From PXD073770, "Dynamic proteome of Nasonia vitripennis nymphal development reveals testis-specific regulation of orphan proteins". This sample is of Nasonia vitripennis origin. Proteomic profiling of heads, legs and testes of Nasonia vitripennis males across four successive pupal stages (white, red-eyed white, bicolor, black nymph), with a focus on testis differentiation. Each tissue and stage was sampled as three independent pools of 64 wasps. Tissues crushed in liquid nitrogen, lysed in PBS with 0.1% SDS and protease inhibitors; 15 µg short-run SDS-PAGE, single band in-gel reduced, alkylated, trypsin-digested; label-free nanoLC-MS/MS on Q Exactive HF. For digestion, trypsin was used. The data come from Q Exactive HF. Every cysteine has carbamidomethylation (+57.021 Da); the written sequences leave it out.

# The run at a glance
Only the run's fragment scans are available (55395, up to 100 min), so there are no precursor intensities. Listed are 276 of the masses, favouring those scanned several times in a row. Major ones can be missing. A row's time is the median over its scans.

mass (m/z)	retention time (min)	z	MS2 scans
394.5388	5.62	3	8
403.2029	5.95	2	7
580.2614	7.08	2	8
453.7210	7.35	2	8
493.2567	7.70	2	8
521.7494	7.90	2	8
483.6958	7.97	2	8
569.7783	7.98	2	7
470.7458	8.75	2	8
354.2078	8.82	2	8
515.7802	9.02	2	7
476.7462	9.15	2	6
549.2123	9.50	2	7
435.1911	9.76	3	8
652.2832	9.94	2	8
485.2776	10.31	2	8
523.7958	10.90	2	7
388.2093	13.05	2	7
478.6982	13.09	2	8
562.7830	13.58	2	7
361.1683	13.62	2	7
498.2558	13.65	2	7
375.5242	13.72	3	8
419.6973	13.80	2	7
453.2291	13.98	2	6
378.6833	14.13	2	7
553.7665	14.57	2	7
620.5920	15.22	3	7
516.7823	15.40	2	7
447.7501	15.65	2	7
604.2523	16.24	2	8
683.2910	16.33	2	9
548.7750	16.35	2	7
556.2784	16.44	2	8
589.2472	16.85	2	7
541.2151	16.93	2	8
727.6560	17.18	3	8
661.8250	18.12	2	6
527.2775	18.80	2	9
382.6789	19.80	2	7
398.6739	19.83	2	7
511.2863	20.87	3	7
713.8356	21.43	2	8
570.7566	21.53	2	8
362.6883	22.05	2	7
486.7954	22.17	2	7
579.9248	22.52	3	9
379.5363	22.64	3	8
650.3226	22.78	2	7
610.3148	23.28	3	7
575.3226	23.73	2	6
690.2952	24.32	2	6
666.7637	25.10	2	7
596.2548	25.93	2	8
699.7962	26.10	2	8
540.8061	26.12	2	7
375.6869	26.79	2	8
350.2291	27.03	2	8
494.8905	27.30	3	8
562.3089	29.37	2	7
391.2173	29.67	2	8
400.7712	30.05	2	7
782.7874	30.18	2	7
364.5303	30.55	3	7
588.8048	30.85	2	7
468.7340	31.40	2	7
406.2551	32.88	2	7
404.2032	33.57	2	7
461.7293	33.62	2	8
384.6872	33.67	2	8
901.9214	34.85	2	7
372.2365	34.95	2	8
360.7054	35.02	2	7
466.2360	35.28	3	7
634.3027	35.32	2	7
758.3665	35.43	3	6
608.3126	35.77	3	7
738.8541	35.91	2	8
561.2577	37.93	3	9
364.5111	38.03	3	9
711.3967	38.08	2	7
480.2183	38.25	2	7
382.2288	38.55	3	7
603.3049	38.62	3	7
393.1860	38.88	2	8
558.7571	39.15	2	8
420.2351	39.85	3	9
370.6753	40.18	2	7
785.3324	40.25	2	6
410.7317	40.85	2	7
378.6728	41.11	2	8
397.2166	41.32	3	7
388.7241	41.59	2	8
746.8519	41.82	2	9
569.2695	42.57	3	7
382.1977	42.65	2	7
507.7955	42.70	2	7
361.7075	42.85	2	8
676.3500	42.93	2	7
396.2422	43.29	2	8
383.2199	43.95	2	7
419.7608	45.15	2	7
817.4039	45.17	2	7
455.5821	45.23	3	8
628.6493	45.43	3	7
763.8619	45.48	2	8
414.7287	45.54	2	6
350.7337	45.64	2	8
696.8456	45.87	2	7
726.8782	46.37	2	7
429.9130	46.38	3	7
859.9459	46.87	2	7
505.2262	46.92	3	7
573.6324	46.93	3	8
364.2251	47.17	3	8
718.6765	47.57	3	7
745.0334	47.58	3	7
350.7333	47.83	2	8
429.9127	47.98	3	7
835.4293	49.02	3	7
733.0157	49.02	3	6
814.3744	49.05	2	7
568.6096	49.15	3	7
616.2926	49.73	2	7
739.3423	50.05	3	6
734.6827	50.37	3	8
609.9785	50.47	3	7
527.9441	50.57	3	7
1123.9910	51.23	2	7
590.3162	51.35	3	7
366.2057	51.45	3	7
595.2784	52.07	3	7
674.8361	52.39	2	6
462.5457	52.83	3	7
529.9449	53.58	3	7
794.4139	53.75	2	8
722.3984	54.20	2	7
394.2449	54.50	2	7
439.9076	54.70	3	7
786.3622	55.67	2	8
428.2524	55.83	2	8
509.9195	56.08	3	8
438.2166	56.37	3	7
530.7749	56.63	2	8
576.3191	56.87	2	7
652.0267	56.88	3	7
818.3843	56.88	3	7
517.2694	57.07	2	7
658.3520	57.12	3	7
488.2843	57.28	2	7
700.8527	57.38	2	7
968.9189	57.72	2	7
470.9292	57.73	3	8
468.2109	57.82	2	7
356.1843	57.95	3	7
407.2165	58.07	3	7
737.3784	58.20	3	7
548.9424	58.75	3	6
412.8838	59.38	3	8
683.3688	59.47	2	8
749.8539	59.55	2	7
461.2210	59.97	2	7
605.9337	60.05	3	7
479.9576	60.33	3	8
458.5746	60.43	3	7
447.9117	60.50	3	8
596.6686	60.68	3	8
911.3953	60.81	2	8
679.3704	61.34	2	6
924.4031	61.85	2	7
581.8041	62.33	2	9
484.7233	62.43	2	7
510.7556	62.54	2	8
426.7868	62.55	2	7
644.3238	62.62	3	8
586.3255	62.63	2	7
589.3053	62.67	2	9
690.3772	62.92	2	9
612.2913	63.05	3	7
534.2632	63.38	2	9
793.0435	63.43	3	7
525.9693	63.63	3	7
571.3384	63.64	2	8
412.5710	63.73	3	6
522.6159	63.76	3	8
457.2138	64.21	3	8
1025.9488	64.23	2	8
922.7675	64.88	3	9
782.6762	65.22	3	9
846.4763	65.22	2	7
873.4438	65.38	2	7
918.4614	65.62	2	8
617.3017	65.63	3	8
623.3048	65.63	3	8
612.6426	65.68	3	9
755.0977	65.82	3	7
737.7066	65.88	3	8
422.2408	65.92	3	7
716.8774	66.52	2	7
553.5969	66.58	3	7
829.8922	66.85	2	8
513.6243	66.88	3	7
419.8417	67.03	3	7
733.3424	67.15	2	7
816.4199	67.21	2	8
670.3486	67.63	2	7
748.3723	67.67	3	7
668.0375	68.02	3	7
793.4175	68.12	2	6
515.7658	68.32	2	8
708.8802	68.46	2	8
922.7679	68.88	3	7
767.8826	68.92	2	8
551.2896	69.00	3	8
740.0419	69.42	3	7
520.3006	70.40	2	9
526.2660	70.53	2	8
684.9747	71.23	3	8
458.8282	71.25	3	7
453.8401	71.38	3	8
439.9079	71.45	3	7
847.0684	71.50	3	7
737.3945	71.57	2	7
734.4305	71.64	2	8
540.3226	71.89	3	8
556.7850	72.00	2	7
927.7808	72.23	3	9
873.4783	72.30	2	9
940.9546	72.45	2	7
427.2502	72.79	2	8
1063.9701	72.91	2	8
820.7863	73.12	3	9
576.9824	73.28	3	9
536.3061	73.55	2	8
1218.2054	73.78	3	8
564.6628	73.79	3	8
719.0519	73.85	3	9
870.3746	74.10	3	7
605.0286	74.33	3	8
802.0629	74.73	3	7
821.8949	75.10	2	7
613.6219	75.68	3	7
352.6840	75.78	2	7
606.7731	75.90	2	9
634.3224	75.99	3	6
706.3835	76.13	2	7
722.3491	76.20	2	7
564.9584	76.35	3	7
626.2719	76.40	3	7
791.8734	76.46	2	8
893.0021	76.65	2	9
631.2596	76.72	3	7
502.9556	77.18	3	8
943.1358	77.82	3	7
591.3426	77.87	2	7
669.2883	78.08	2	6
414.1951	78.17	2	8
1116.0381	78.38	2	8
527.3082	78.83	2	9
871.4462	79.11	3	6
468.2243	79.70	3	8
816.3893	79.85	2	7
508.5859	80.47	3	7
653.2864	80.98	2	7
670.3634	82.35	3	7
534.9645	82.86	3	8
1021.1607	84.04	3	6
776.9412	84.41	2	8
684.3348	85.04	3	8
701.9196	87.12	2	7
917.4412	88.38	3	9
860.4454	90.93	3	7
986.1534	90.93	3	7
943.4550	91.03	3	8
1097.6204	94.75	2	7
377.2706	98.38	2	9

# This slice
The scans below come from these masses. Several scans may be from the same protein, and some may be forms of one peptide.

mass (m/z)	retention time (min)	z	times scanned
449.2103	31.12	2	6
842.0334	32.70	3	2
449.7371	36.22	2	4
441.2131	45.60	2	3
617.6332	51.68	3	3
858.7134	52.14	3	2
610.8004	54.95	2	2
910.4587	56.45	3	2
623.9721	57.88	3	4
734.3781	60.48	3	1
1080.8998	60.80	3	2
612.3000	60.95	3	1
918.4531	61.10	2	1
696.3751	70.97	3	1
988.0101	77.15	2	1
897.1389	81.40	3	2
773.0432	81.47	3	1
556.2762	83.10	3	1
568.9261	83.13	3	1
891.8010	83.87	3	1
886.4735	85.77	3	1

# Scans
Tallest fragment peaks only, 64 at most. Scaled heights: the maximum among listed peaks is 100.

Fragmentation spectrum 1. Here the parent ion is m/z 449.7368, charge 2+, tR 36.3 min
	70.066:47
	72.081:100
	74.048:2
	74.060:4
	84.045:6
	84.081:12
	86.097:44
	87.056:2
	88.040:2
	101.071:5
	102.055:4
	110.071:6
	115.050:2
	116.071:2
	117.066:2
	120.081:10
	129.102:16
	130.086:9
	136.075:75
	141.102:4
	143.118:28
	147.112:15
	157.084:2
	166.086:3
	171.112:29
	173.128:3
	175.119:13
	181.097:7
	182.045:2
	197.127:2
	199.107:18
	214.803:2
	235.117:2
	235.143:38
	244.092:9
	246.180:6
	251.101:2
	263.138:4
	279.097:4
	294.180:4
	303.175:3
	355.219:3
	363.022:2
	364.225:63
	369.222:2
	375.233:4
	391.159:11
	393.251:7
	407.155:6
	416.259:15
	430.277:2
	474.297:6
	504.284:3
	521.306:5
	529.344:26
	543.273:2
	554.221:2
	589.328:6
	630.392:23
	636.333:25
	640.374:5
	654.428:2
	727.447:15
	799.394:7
Best match: VYDQFVK
Estimated probability: 0.99
Not ruled out: none found
Peak identities: 72.081 imm V | 136.075 imm Y | 235.143 a2 | 636.333 y5 | 129.102 y1-H2O | 147.112 y1 | 84.081 imm K-NH3 | 391.159 int DQF | 120.081 imm F | 130.086 y1-NH3 | 799.394 y6 | 393.251 y3 | 246.180 y2 | 84.045 imm Q-NH3 | 407.155 int YDQ | 521.306 y4 | 101.071 imm Q | 263.138 b2 | 504.284 y4-NH3 | 554.221 int YDQF | 88.040 imm D
Likely also present: VAPTILQR (2+, m/z 449.28): 171.112 b2 | 175.119 y1 | 303.175 y2 | 416.259 y3 | 529.344 y4 | 630.392 y5 | 727.447 y6

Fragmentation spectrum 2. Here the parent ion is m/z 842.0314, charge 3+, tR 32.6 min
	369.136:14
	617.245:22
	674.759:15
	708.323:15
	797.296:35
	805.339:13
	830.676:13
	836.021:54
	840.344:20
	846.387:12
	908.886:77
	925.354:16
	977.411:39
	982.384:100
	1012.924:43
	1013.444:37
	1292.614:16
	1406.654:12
Best match: EAADIAHHALFDNHGQSCCAGSR
Estimated probability: 0.90
Not ruled out: none found
Peak identities: 982.384 y9 | 908.886 y16 2+ | 836.021 precursor-H2O 3+ | 1012.924 y18 2+ | 977.411 y17 2+ | 797.296 y7 | 617.245 y11 2+ | 840.344 y15 2+ | 925.354 y8 | 708.323 b7 | 674.759 y12 2+ | 369.136 b4-H2O

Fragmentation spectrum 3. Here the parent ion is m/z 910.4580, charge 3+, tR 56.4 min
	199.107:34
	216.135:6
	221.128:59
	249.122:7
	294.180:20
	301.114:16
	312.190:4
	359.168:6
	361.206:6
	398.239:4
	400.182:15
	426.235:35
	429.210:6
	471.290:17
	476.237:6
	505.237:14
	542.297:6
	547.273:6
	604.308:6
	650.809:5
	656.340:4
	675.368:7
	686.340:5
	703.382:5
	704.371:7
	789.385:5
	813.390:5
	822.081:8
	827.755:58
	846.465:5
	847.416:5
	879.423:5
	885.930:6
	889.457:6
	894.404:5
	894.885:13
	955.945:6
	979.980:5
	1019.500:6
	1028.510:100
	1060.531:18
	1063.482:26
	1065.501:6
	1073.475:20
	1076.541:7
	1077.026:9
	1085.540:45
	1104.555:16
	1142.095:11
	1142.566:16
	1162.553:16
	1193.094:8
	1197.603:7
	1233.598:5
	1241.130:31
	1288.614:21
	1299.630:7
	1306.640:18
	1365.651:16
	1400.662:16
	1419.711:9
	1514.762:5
Best match: TFPTINPSTGTVITHVSEGDKADVDK
Estimated probability: 0.99
Not ruled out: none found
Peak identities: 1028.510 y20 2+ | 221.128 a2 | 827.755 y24 3+ | 1085.540 y21 2+ | 426.235 int PTIN | 199.107 int PT | 1241.130 y24 2+ | 1063.482 y10 | 294.180 int PTI-H2O | 1400.662 y13 | 1162.553 y11 | 400.182 int NPST | 1142.095 y22 2+ | 1077.026 y21-NH3 2+ | 675.368 y6 | 1299.630 y12 | 1076.541 y21-H2O 2+ | 249.122 b2 | 542.297 b5-H2O | 885.930 y17 2+ | 1019.500 b20-NH3 2+ | 361.206 y3 | 547.273 y5 | 429.210 b4-H2O | 476.237 y4 | 847.416 y8 | 979.980 y19 2+ | 656.340 b6-H2O | 312.190 int PTI

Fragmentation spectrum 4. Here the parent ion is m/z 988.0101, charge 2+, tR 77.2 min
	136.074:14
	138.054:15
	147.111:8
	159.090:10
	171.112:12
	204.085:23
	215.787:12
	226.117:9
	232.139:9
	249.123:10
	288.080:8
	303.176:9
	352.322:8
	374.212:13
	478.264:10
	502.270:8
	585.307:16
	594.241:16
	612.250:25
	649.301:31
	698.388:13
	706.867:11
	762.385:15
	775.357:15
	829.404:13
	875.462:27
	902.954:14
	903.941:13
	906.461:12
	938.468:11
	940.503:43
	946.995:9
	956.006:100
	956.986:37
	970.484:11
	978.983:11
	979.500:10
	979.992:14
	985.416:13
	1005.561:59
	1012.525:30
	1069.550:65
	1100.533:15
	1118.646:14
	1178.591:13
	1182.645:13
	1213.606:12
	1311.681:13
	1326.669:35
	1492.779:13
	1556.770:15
Best match: VAFTGSTEIGHLIM[Oxidation]QAAGR
Estimated probability: 0.99
Not ruled out: none found
Peak identities: 956.006 precursor-CH4SO 2+ | 1069.550 y10 | 649.301 y6 | 1012.525 y9 | 875.462 y8 | 585.307 y6-CH4SO | 1100.533 b11 | 762.385 y7 | 1556.770 y15 | 775.357 b8-H2O | 902.954 y17 2+ | 698.388 y7-CH4SO | 1492.779 y15-CH4SO | 374.212 y4 | 1182.645 y11 | 829.404 y16 2+ | 1311.681 y12 | 1213.606 b12 | 906.461 b9 | 171.112 b2 | 706.867 y13 2+ | 978.983 precursor-H2O 2+ | 938.468 y18 2+ | 979.500 precursor-NH3 2+ | 249.123 int FT | 303.176 y3 | 232.139 y2 | 502.270 y5

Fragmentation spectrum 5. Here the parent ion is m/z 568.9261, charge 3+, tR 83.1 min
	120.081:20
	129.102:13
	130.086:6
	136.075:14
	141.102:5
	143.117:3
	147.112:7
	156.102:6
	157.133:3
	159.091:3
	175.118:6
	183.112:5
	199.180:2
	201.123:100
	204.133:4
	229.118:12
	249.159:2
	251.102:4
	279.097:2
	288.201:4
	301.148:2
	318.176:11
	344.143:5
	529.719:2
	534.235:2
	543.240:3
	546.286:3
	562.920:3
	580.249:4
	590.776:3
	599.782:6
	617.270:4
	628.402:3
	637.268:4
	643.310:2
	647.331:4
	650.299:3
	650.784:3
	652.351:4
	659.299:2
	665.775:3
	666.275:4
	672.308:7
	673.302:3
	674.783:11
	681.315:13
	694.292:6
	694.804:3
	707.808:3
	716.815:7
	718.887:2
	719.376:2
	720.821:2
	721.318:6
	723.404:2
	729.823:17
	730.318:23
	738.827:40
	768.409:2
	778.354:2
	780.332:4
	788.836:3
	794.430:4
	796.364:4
Best match: DIDYLASIETLDNGK and a calcium ion in place of two protons (+37.947 Da), position not fixed by the fragments
Estimated probability: 0.90
Not ruled out: none found
Peak identities: 201.123 a2 | 738.827 y13 2+ | 730.318 y13-NH3 2+ | 729.823 y13-H2O 2+ | 136.075 imm Y | 681.315 y12 2+ | 129.102 y1-H2O | 229.118 b2 | 318.176 y3 | 147.112 y1 | 672.308 y12-H2O 2+ | 130.086 y1-NH3 | 599.782 y11 2+ | 344.143 b3 | 251.102 int DY-CO | 204.133 y2 | 647.331 y6 | 546.286 y5 | 543.240 y10 2+ | 590.776 y11-H2O 2+ | 562.920 precursor-H2O 3+ | 279.097 int DY | 301.148 y3-NH3 | 778.354 b7 | 534.235 y10-H2O 2+

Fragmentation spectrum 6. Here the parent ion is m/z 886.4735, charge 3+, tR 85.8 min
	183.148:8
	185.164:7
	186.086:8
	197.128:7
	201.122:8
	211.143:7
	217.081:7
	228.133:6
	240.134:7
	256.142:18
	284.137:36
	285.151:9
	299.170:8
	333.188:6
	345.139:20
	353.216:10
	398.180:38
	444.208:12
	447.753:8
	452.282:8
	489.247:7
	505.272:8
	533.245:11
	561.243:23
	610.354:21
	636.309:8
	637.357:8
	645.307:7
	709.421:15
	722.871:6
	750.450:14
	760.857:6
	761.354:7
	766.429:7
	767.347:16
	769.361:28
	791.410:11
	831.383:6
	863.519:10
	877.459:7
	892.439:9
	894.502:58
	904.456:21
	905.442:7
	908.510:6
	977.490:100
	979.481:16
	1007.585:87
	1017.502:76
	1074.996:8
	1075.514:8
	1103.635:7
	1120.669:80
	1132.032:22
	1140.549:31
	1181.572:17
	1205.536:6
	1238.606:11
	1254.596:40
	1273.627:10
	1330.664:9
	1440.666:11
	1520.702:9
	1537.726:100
Best match: KEPVGVVGQIIPWNYPIMMTAWK
Estimated probability: 0.99
Not ruled out: none found
Peak identities: 977.490 y8 | 1537.726 y12 | 1007.585 b10 | 1120.669 b11 | 894.502 b9 | 1254.596 y10 | 398.180 int PWN | 284.137 int PW | 1140.549 y9 | 769.361 y12 2+ | 561.243 int PWNY | 610.354 b6 | 256.142 b5 2+ | 767.347 y6 | 709.421 b7 | 1440.666 y11 | 353.216 int PVGV | 1520.702 y12-NH3 | 285.151 int VGQ | 505.272 y4 | 636.309 y5 | 452.282 int QIIP | 183.148 int IP-CO | 186.086 int GQ | 299.170 int GQI | 447.753 b9 2+ | 240.134 b2-H2O | 877.459 b9-NH3 | 645.307 int PIMMTA | 489.247 y8 2+ | 197.128 int PV | 766.429 b8 | 1103.635 b11-NH3 | 211.143 int IP | 761.354 y12-NH3 2+ isotope | 760.857 y12-NH3 2+ | 333.188 y2

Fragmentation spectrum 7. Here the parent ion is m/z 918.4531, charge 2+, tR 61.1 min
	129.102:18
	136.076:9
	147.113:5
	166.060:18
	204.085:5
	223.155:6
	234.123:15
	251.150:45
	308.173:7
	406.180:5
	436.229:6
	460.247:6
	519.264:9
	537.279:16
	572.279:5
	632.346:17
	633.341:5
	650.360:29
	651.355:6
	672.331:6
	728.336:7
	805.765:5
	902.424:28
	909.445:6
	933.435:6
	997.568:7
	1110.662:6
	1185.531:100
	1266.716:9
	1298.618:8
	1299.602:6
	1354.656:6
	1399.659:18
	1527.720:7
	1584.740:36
Best match: IHGQTIPADGGFFSMTR via the M+1 peak
Estimated probability: 0.90
Not ruled out: none found
Peak identities: 1185.531 y11 | 251.150 b2 | 1584.740 y15 | 650.360 b6 | 902.424 y8 | 1399.659 y13 | 632.346 b6-H2O | 537.279 b5 | 519.264 b5-H2O | 1298.618 y12 | 1527.720 y14 | 308.173 b3 | 909.445 precursor-NH3 2+ | 223.155 a2 | 436.229 b4 | 633.341 b6-NH3

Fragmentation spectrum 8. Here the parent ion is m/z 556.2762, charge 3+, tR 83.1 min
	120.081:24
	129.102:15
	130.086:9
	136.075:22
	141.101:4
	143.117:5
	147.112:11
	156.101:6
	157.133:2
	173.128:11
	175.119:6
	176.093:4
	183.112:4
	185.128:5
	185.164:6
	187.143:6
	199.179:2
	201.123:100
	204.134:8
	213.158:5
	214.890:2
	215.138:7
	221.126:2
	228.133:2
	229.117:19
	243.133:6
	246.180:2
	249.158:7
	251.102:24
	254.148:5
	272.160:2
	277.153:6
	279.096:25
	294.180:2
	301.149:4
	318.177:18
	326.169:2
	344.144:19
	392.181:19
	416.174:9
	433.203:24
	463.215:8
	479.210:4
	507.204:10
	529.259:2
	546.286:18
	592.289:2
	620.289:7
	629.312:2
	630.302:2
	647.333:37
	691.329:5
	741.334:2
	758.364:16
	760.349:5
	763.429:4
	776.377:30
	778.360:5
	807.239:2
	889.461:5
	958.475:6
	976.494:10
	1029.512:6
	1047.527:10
Against scan 5, this peptide measures about 37.95 Da lighter. The peaks in common include that scan's b2, b3, b7, y1, y2, y3, y5 and y6.
Best match: DIDYLASIETLDNGK
Estimated probability: 0.99
Not ruled out: none found
Peak identities: 201.123 a2 | 647.333 y6 | 776.377 y7 | 279.096 int DY | 433.203 y4 | 251.102 int DY-CO | 136.075 imm Y | 229.117 b2 | 392.181 int IDY | 344.144 b3 | 318.177 y3 | 546.286 y5 | 758.364 y7-H2O | 129.102 y1-H2O | 147.112 y1 | 507.204 b4 | 1047.527 y10 | 976.494 y9 | 130.086 y1-NH3 | 416.174 y4-NH3 | 204.134 y2 | 463.215 int DYLA | 215.138 int TL | 249.158 int YL-CO | 620.289 b5 | 243.133 int IE | 187.143 int TL-CO | 277.153 int YL | 958.475 y9-H2O | 1029.512 y10-H2O | 889.461 y8 | 778.360 b7 | 185.128 int LA | 254.148 int LAS-H2O | 691.329 b6 | 760.349 b7-H2O | 301.149 y3-NH3 | 479.210 a4 | 529.259 y5-NH3 | 157.133 int LA-CO | 272.160 int LAS | 630.302 y6-NH3

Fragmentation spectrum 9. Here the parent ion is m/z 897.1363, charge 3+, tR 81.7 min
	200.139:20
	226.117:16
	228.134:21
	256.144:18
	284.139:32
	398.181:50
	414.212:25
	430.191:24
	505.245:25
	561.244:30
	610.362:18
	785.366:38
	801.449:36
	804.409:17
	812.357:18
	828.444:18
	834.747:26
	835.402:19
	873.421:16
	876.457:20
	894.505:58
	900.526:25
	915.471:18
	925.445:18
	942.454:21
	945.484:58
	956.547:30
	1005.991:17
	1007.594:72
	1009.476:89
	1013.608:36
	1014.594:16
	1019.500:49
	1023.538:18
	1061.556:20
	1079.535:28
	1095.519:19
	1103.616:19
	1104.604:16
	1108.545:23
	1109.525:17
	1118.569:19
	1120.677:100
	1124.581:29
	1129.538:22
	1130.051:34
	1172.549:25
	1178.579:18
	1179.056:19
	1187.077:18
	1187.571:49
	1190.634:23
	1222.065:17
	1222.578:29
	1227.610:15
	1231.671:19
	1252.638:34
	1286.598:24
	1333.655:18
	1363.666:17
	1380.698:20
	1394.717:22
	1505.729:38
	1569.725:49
Compared with scan 6, this peptide measures about 31.99 Da heavier. Recurring here: scan 6's b5 2+, b6, b9, b10 and b11. Shifted by that mass, divided by the ion's charge: scan 6's y8 to 1009.476, y8 2+ to 505.245, y9 to 1172.549, y10 to 1286.598, y12 to 1569.725.
Best match: KEPVGVVGQIIPWNYPIM[Oxidation]M[Oxidation]TAWK
Estimated probability: 0.90
Not ruled out: none found
Peak identities: 1120.677 b11 | 1009.476 y8 | 1007.594 b10 | 894.505 b9 | 945.484 y8-CH4SO | 398.181 int PWN | 1569.725 y12 | 1505.729 y12-CH4SO | 785.366 y12 2+ | 561.244 int PWNY | 1172.549 y9 | 505.245 y8 2+ | 1286.598 y10 | 1108.545 y9-CH4SO | 1118.569 y19 2+ | 610.362 b6 | 256.144 b5 2+

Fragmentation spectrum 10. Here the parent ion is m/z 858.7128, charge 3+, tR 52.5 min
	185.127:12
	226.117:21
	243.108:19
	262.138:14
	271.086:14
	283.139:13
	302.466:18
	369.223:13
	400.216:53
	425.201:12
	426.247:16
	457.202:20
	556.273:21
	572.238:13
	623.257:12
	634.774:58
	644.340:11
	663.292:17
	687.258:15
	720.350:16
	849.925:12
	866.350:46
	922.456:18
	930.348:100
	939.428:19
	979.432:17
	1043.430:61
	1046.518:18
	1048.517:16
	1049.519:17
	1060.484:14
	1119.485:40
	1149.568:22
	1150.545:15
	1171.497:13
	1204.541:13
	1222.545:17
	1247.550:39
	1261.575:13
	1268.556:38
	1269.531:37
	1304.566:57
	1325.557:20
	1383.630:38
Best match: KVGDPFSDGTDQGPQIDQDM[Oxidation]YDK via the M+2 peak
Estimated probability: 0.99
Not ruled out: none found
Peak identities: 930.348 y7 | 1043.430 y8 | 634.774 y10 2+ | 1304.566 b13 | 400.216 b4 | 866.350 y7-CH4SO | 1119.485 b11 | 1247.550 b12 | 1383.630 b14-H2O | 1268.556 y10 | 226.117 int PQ | 1325.557 y11 | 979.432 y8-CH4SO | 663.292 y11 2+ | 687.258 y5 | 262.138 y2 | 1204.541 y10-CH4SO | 572.238 y4 | 1171.497 y9 | 283.139 int QGP | 425.201 y3 | 644.340 b6

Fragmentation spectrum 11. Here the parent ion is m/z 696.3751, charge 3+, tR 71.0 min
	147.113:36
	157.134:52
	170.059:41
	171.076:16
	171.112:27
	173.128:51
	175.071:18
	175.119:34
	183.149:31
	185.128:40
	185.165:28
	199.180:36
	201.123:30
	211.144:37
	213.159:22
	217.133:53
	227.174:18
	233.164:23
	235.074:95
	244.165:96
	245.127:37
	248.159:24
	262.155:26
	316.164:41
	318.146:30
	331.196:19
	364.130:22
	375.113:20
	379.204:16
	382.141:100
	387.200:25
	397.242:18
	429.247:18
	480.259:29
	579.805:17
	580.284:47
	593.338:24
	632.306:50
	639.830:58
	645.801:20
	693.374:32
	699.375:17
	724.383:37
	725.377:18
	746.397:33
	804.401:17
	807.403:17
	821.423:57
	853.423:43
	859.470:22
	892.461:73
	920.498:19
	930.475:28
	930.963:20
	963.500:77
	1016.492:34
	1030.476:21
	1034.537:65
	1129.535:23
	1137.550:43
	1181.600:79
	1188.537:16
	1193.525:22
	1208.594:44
Best match: KVAFTGSTEIGHLIMQAAGR
Estimated probability: 0.90
Not ruled out: none found
Peak identities: 639.830 y12-NH3 2+ | 821.423 y16 2+ | 211.144 b2-NH3 | 175.119 y1 | 746.397 y7 | 930.475 y18 2+ | 429.247 b4-NH3
Likely also present: LPFAAAQIGNSFR (2+, m/z 696.38): 580.284 y5 | 892.461 y8 | 963.500 y9 | 1034.537 y10 | 1181.600 y11

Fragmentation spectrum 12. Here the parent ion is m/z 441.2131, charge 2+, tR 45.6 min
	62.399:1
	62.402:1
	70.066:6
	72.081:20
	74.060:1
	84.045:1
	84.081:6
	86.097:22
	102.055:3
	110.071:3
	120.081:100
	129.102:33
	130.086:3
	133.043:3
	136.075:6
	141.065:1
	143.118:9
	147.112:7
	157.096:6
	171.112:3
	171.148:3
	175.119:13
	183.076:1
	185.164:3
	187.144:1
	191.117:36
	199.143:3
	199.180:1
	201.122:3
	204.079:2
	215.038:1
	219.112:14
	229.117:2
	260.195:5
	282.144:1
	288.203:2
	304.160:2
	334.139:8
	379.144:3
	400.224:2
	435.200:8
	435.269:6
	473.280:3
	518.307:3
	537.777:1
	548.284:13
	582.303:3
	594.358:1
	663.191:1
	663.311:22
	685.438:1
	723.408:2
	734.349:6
Best match: FADLMER
Estimated probability: 0.99
Not ruled out: none found
Peak identities: 120.081 imm F | 191.117 a2 | 663.311 y5 | 86.097 imm L/I | 219.112 b2 | 175.119 y1 | 548.284 y4 | 435.200 y3 | 334.139 b3 | 734.349 y6 | 102.055 imm E | 201.122 int DL-CO | 229.117 int DL | 304.160 y2 | 84.045 imm E-H2O

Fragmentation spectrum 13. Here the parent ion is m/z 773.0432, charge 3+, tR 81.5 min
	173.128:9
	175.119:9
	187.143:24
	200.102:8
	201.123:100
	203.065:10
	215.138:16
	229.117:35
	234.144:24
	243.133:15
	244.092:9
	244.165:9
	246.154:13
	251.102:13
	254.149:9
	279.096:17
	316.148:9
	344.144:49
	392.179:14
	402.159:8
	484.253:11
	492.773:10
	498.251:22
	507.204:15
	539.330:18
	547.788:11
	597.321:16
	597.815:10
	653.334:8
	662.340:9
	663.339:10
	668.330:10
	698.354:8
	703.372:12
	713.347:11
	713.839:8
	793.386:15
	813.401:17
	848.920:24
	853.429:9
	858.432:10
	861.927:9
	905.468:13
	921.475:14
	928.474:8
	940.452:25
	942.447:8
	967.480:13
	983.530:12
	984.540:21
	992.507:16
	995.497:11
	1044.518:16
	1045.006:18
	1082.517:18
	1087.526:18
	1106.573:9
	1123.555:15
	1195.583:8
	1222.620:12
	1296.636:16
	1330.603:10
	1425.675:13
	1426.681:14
Best match: DIDYLASIETLDNGKTFADSK via the M+1 peak
Estimated probability: 0.99
Not ruled out: none found
Peak identities: 201.123 a2 | 344.144 b3 | 229.117 b2 | 940.452 b17-NH3 2+ | 187.143 int TL-CO | 234.144 y2 | 848.920 y16 2+ | 1082.517 y10 | 813.401 y15 2+ | 279.096 int DY | 215.138 int TL | 1296.636 y12 | 1044.518 y19 2+ | 507.204 b4 | 243.133 int IE | 1426.681 y13 isotope | 392.179 int IDY | 905.468 y17 2+ | 1425.675 y13 | 251.102 int DY-CO | 967.480 y9 | 484.253 y9 2+ | 713.347 y13 2+ | 668.330 y6 | 203.065 int DS | 316.148 a3 | 853.429 y8 | 1195.583 y11

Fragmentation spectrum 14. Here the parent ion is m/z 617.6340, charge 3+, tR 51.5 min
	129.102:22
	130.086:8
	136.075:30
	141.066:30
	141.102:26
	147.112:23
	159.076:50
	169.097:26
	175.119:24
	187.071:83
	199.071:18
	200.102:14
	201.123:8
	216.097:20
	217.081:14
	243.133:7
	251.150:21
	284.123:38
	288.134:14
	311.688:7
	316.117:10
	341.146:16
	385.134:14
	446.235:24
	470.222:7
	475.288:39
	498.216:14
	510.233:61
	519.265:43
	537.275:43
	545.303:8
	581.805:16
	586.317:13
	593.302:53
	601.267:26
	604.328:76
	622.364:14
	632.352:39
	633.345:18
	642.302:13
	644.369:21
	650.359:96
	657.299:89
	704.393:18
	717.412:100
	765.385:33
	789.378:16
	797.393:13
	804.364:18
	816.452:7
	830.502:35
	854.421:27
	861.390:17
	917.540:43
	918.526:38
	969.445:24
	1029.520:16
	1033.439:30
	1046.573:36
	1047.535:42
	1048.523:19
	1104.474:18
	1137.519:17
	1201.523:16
Best match: IHGQTIPADGGFFSM[Oxidation]TR
Estimated probability: 0.99
Not ruled out: none found
Peak identities: 650.359 b6 | 657.299 y5 | 510.233 y4 | 593.302 y5-CH4SO | 537.275 b5 | 519.265 b5-H2O | 632.352 b6-H2O | 284.123 int PAD | 1033.439 y9 | 601.267 y11 2+ | 969.445 y9-CH4SO | 175.119 y1 | 446.235 y4-CH4SO | 251.150 b2 | 1104.474 y10 | 804.364 y6 | 861.390 y7 | 341.146 int PADG | 1201.523 y11 | 1029.520 b11-H2O | 622.364 a6 | 797.393 y7-CH4SO
Likely also present: GEESLLESQIK (2+, m/z 616.82): 147.112 y1 | 187.071 b2 | 475.288 y4 | 604.328 y5 | 717.412 y6 | 830.502 y7 | 1046.573 y9

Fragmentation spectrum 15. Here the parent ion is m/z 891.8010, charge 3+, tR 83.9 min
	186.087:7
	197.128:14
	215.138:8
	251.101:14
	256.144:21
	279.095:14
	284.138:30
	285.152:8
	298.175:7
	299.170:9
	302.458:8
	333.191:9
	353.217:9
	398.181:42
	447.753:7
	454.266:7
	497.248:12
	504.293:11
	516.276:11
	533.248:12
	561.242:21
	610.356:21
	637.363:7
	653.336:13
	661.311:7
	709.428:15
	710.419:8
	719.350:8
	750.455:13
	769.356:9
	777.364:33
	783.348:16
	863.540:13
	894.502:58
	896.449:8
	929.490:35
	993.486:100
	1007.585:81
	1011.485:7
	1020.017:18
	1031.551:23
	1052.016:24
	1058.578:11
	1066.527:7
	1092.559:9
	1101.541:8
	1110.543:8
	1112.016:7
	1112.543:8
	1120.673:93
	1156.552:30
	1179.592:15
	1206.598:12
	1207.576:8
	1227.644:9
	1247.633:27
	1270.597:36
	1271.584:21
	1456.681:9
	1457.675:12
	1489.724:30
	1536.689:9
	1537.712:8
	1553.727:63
Against scan 9, this peptide measures about 16.01 Da lighter. Shared peaks include that scan's b5 2+, b6, b9, b10 and b11. Shifted by that mass, divided by the ion's charge: that scan's y8 to 993.486, y8 2+ to 497.248, y9 to 1156.552, y10 to 1270.597, y12 to 1553.727.
Best match: KEPVGVVGQIIPWNYPIMM[Oxidation]TAWK
Estimated probability: 0.60
Not ruled out: KEPVGVVGQIIPWNYPIM[Oxidation]MTAWK (0.35)
The peaks do not settle the modification site.
Peak identities, assuming the first: 993.486 y8 | 1120.673 b11 | 1007.585 b10 | 1553.727 y12 | 894.502 b9 | 398.181 int PWN | 1270.597 y10 | 929.490 y8-CH4SO | 777.364 y12 2+ | 1489.724 y12-CH4SO | 284.138 int PW | 1156.552 y9 | 256.144 b5 2+ | 610.356 b6 | 561.242 int PWNY | 783.348 y6 | 709.428 b7 | 197.128 int PV | 1206.598 y10-CH4SO | 1457.675 y11 isotope | 497.248 y8 2+ | 504.293 b10 2+ | 1456.681 y11 | 1536.689 y12-NH3 | 1092.559 y9-CH4SO | 333.191 y2 | 299.170 int GQI | 353.217 int PVGV | 719.350 y6-CH4SO | 186.087 int GQ | 447.753 b9 2+ | 454.266 b4

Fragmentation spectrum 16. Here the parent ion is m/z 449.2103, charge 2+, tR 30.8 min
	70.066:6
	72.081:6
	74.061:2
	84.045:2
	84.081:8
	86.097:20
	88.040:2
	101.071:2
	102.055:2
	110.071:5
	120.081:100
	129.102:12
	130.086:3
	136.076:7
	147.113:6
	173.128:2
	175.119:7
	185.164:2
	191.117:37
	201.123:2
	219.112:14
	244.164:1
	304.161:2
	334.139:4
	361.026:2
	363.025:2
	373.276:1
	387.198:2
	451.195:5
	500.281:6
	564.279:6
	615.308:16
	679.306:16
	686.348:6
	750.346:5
Relative to scan 12, the neutral mass is about 15.99 Da heavier. The peaks in common include that scan's b2, b3, y1 and y2. Moved by the same mass: that scan's y3 to 451.195, y4 to 564.279, y5 to 679.306, y6 to 750.346.
Best match: FADLM[Oxidation]ER
Estimated probability: 0.99
Not ruled out: none found
Peak identities: 120.081 imm F | 191.117 a2 | 86.097 imm L/I | 615.308 y5-CH4SO | 679.306 y5 | 219.112 b2 | 175.119 y1 | 564.279 y4 | 500.281 y4-CH4SO | 686.348 y6-CH4SO | 750.346 y6 | 451.195 y3 | 334.139 b3 | 84.045 imm E-H2O | 387.198 y3-CH4SO | 102.055 imm E | 304.161 y2 | 88.040 imm D

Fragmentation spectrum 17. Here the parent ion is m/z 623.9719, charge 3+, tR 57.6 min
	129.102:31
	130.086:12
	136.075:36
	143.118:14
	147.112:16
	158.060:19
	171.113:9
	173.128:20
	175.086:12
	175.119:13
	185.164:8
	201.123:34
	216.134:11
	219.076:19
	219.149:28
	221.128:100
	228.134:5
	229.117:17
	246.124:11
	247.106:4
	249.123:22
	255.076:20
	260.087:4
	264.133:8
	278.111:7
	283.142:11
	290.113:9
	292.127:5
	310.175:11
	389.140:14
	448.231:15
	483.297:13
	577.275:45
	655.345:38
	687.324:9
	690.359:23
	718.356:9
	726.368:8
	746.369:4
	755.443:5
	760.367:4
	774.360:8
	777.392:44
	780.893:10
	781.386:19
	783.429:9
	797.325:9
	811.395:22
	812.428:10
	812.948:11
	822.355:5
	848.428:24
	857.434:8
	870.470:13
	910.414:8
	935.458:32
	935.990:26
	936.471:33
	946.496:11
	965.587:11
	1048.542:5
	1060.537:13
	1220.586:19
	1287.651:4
Best match: TFADSKGDISASIECLR
Estimated probability: 0.99
Not ruled out: none found
Peak identities: 221.128 a2 | 577.275 y4 | 777.392 y6 | 935.458 precursor 2+ | 848.428 y7 | 690.359 y5 | 811.395 y15 2+ | 249.123 b2 | 1220.586 y11 | 448.231 y3 | 175.119 y1 | 718.356 y13 2+ | 1048.542 y9 | 822.355 b8 | 760.367 y6-NH3

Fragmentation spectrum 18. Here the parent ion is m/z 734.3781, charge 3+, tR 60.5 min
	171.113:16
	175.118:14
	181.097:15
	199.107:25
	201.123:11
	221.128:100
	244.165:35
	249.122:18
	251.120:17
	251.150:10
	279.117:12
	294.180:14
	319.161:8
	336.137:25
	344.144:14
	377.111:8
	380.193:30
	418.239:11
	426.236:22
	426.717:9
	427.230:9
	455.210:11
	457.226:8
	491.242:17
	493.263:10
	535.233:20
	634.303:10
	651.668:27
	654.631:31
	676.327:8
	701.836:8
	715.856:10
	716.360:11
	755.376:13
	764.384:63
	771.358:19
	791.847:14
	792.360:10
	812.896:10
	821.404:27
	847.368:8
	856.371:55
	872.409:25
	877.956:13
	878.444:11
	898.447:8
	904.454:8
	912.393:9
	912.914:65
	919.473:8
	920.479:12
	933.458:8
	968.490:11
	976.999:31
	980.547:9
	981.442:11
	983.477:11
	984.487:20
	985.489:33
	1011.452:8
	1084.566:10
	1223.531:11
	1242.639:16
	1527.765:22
Relative to scan 3, the neutral mass is about 528.24 Da lighter. Recurring here: that scan's b2. Moved by the same mass, divided by the ion's charge: that scan's y10 to 535.233 (y5 here), y11 to 634.303 (y6 here), y13 to 872.409 (y8 here), y19 2+ to 715.856 (y14 2+ here), y20 2+ to 764.384 (y15 2+ here).
Best match: TFPTINPSTGTVITHVSEGDK
Estimated probability: 0.99
Not ruled out: none found
Peak identities: 221.128 a2 | 764.384 y15 2+ | 985.489 y9 | 976.999 y19 2+ | 821.404 y16 2+ | 651.668 y19 3+ | 199.107 int PT | 872.409 y8 | 1527.765 y15 | 426.236 int PTIN | 535.233 y5 | 771.358 y7 | 249.122 b2 | 171.113 int PT-CO | 1242.639 y12 | 181.097 int PT-H2O | 877.956 y17 2+ | 755.376 y15-H2O 2+ | 716.360 y14 2+ isotope | 968.490 y19-NH3 2+ | 201.123 int TV | 1084.566 y10 | 715.856 y14 2+ | 634.303 y6 | 812.896 y16-NH3 2+ | 933.458 b18-NH3 2+ | 919.473 y18-H2O 2+ | 319.161 y3

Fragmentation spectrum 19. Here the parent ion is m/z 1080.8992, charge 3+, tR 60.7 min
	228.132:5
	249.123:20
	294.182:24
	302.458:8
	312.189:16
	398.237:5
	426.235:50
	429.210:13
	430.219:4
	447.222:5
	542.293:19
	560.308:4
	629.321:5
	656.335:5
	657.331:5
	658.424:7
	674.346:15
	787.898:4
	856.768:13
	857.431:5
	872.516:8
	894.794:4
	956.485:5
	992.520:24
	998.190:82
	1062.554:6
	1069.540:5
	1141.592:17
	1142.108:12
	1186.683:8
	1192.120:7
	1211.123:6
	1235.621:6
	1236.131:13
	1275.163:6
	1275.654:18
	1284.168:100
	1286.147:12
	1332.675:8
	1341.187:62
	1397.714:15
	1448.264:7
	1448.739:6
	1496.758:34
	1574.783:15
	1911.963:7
Against scan 3, this peptide measures about 511.32 Da heavier. The peaks in common include scan 3's b2. Moved by the same mass, divided by the ion's charge: scan 3's y3 to 872.516 (y9 here), y6 to 1186.683 (y12 here), y10 to 1574.783 (y16 here), y13 to 1911.963 (y19 here), y17 2+ to 1141.592 (y23 2+ here).
Best match: TFPTINPSTGTVITHVSEGDKADVDKAVAAAK
Estimated probability: 0.90
Not ruled out: none found
Peak identities: 1284.168 y26 2+ | 998.190 y30 3+ | 1341.187 y27 2+ | 426.235 int PTIN | 1496.758 y30 2+ | 249.123 b2 | 542.293 b5-H2O | 1275.654 y26-NH3 2+ | 1141.592 y23 2+ | 312.189 int PTI | 1574.783 y16 | 674.346 b6 | 1397.714 y28 2+ | 429.210 b4-H2O | 1236.131 y25 2+ isotope | 1186.683 y12 | 872.516 y9 | 1332.675 y27-NH3 2+ | 1192.120 y24 2+ | 1911.963 y19 | 658.424 y7 | 1448.264 y29 2+ | 1235.621 y25 2+ | 1062.554 y21 2+ | 1275.163 y26-H2O 2+ | 447.222 b4 | 657.331 b6-NH3 | 956.485 y19 2+ | 656.335 b6-H2O | 228.132 int IN | 787.898 y16 2+ | 560.308 b5

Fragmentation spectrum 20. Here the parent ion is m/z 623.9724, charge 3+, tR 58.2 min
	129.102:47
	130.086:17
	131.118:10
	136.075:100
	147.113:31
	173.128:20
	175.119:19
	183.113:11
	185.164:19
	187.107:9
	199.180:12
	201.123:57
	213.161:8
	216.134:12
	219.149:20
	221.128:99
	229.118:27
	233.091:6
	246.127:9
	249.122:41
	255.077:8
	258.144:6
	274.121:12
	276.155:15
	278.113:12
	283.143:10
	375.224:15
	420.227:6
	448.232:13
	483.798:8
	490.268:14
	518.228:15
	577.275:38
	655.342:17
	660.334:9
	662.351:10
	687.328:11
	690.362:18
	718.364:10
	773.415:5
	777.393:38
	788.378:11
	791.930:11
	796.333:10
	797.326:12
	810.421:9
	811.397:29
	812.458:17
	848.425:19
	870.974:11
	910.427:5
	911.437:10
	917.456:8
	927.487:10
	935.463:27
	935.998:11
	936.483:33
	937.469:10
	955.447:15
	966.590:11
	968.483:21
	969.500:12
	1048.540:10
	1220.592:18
The same precursor as scan 17. The peaks in common include scan 17's y4, y5, y6, y7, y9, y11, y13 2+ and y15 2+.
Best match: TFADSKGDISASIECLR
Estimated probability: 0.99
Not ruled out: none found
Peak identities: 221.128 a2 | 249.122 b2 | 577.275 y4 | 777.393 y6 | 811.397 y15 2+ | 175.119 y1 | 848.425 y7 | 1220.592 y11 | 690.362 y5 | 448.232 y3 | 718.364 y13 2+ | 1048.540 y9 | 917.456 y8-H2O

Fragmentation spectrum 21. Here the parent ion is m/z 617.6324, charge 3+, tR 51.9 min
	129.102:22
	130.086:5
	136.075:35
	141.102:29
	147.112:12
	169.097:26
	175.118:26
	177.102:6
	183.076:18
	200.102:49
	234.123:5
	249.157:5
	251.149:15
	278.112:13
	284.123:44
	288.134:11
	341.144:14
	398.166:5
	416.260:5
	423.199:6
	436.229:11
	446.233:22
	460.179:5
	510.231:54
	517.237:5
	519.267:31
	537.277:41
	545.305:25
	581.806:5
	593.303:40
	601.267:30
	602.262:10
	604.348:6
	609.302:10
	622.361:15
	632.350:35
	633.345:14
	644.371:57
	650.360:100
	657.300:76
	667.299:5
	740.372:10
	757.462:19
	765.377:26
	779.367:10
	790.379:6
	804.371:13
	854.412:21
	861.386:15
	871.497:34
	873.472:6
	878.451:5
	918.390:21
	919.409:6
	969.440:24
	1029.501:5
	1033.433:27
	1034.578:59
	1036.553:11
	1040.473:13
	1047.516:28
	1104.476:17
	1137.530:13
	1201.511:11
Same precursor as scan 14 and at about the same time. The peaks in common include that scan's y1, y4, y5, y6, y7, y9, y10 and y11 2+.
Best match: IHGQTIPADGGFFSM[Oxidation]TR
Estimated probability: 0.99
Not ruled out: none found
Peak identities: 650.360 b6 | 657.300 y5 | 510.231 y4 | 284.123 int PAD | 537.277 b5 | 593.303 y5-CH4SO | 632.350 b6-H2O | 519.267 b5-H2O | 601.267 y11 2+ | 141.102 int PA-CO | 1047.516 b11 | 1033.433 y9 | 175.118 y1 | 169.097 int PA | 969.440 y9-CH4SO | 446.233 y4-CH4SO | 854.412 y8-CH4SO | 1104.476 y10 | 861.386 y7 | 622.361 a6 | 251.149 b2 | 341.144 int PADG | 804.371 y6 | 1137.530 y11-CH4SO | 1040.473 y10-CH4SO | 436.229 b4 | 740.372 y6-CH4SO | 779.367 b15-H2O 2+ | 423.199 y3 | 1029.501 b11-H2O | 398.166 int PADGG

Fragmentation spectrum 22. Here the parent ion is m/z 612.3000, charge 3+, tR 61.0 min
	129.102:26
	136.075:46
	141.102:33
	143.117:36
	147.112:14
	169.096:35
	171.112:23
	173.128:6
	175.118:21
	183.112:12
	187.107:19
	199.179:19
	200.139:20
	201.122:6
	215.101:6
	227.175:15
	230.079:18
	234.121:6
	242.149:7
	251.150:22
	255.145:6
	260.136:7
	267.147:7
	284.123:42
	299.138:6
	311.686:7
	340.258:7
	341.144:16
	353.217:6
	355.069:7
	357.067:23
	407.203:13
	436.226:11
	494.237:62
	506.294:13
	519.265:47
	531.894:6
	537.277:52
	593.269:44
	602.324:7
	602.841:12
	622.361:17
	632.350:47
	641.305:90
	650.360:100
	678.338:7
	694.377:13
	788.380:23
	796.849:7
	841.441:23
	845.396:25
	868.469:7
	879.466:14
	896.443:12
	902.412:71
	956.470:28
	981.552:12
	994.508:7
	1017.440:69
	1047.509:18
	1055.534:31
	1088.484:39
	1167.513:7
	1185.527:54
Relative to scan 21, this peptide measures about 16.00 Da lighter. The peaks in common include scan 21's b2, b4, b5, b6, b11 and y1. Shifted by that mass: scan 21's y3 to 407.203, y4 to 494.237, y5 to 641.305, y6 to 788.380, y7 to 845.396.
Best match: IHGQTIPADGGFFSMTR
Estimated probability: 0.99
Not ruled out: none found
Peak identities: 650.360 b6 | 641.305 y5 | 902.412 y8 | 1017.440 y9 | 494.237 y4 | 1185.527 y11 | 537.277 b5 | 519.265 b5-H2O | 632.350 b6-H2O | 593.269 y11 2+ | 284.123 int PAD | 1088.484 y10 | 169.096 int PA | 141.102 int PA-CO | 845.396 y7 | 788.380 y6 | 251.150 b2 | 175.118 y1 | 1047.509 b11 | 622.361 a6 | 341.144 int PADG | 407.203 y3 | 436.226 b4 | 1167.513 y11-H2O | 260.136 b5-H2O 2+

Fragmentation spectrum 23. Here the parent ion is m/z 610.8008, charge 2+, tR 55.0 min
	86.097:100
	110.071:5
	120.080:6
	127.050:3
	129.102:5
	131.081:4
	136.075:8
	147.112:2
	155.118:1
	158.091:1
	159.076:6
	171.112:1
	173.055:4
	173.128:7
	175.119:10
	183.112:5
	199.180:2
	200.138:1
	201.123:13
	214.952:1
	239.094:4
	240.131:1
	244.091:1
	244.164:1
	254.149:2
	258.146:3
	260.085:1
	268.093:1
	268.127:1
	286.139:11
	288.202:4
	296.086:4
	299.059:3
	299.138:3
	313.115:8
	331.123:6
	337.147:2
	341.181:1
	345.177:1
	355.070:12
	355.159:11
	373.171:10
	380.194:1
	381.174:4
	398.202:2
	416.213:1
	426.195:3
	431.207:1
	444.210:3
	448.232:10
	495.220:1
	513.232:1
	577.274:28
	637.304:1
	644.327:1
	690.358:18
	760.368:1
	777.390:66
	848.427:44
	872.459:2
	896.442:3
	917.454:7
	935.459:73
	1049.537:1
Against scan 17, this peptide measures about 649.31 Da lighter. The peaks in common include scan 17's y1, y3, y4, y5, y6 and y7.
Best match: GDISASIECLR
Estimated probability: 0.99
Not ruled out: none found
Peak identities: 86.097 imm L/I | 935.459 y8 | 777.390 y6 | 848.427 y7 | 577.274 y4 | 690.358 y5 | 201.123 int IS | 355.159 b4-H2O | 286.139 b3 | 175.119 y1 | 448.232 y3 | 373.171 b4 | 173.128 int IS-CO | 917.454 y8-H2O | 159.076 int SA | 183.112 int IS-H2O | 173.055 b2 | 288.202 y2 | 131.081 int SA-CO | 426.195 b5-H2O | 258.146 a3 | 444.210 b5 | 431.207 y3-NH3 | 158.091 y1-NH3 | 416.213 a5 | 644.327 b7 | 760.368 y6-NH3 | 268.127 b3-H2O | 345.177 a4 | 380.194 y6-H2O 2+ | 513.232 b6-H2O

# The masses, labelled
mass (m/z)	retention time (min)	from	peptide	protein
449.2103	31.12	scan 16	FADLM[Oxidation]ER	Aldehyde dehydrogenase domain-containing protein (A0A7M7QWC3)
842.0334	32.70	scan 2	EAADIAHHALFDNHGQSCCAGSR	Aldehyde dehydrogenase domain-containing protein (A0A7M7QWC3)
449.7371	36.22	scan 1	VYDQFVK	Aldehyde dehydrogenase domain-containing protein (A0A7M7QWC3)
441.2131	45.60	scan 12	FADLMER	Aldehyde dehydrogenase domain-containing protein (A0A7M7QWC3)
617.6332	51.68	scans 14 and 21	IHGQTIPADGGFFSM[Oxidation]TR	Aldehyde dehydrogenase domain-containing protein (A0A7M7QWC3)
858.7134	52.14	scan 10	KVGDPFSDGTDQGPQIDQDM[Oxidation]YDK via the M+2 peak	Aldehyde dehydrogenase domain-containing protein (A0A7M7QWC3)
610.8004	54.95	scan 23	GDISASIECLR	Aldehyde dehydrogenase domain-containing protein (A0A7M7QWC3)
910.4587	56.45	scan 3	TFPTINPSTGTVITHVSEGDKADVDK	Aldehyde dehydrogenase domain-containing protein (A0A7M7QWC3)
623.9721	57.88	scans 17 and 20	TFADSKGDISASIECLR	Aldehyde dehydrogenase domain-containing protein (A0A7M7QWC3)
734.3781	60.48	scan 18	TFPTINPSTGTVITHVSEGDK	Aldehyde dehydrogenase domain-containing protein (A0A7M7QWC3)
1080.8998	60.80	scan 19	TFPTINPSTGTVITHVSEGDKADVDKAVAAAK	Aldehyde dehydrogenase domain-containing protein (A0A7M7QWC3)
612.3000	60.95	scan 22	IHGQTIPADGGFFSMTR	Aldehyde dehydrogenase domain-containing protein (A0A7M7QWC3)
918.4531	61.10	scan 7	IHGQTIPADGGFFSMTR via the M+1 peak	Aldehyde dehydrogenase domain-containing protein (A0A7M7QWC3)
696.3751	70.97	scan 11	KVAFTGSTEIGHLIMQAAGR	Aldehyde dehydrogenase domain-containing protein (A0A7M7QWC3)
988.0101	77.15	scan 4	VAFTGSTEIGHLIM[Oxidation]QAAGR	Aldehyde dehydrogenase domain-containing protein (A0A7M7QWC3)
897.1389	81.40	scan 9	KEPVGVVGQIIPWNYPIM[Oxidation]M[Oxidation]TAWK	Aldehyde dehydrogenase domain-containing protein (A0A7M7QWC3)
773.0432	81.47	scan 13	DIDYLASIETLDNGKTFADSK via the M+1 peak	Aldehyde dehydrogenase domain-containing protein (A0A7M7QWC3)
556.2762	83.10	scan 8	DIDYLASIETLDNGK	Aldehyde dehydrogenase domain-containing protein (A0A7M7QWC3)
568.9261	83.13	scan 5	DIDYLASIETLDNGK, carrying a calcium ion in place of two protons (+37.947 Da) at an undetermined site	Aldehyde dehydrogenase domain-containing protein (A0A7M7QWC3)
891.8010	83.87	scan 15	KEPVGVVGQIIPWNYPIMM[Oxidation]TAWK (site uncertain)	Aldehyde dehydrogenase domain-containing protein (A0A7M7QWC3)
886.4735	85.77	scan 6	KEPVGVVGQIIPWNYPIMMTAWK	Aldehyde dehydrogenase domain-containing protein (A0A7M7QWC3)

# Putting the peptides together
- Scans 1, 2, 3, 4, 5, 6, 7, 8, 9, 10, 11, 12, 13, 14, 15, 16, 17, 18, 19, 20, 21, 22 and 23: 15 peptides of Aldehyde dehydrogenase domain-containing protein (A0A7M7QWC3). These scans cover residues 27-58, 82-120, 129-168, 230-249, 275-297, 304-310 and 320-342 of its 487 residues.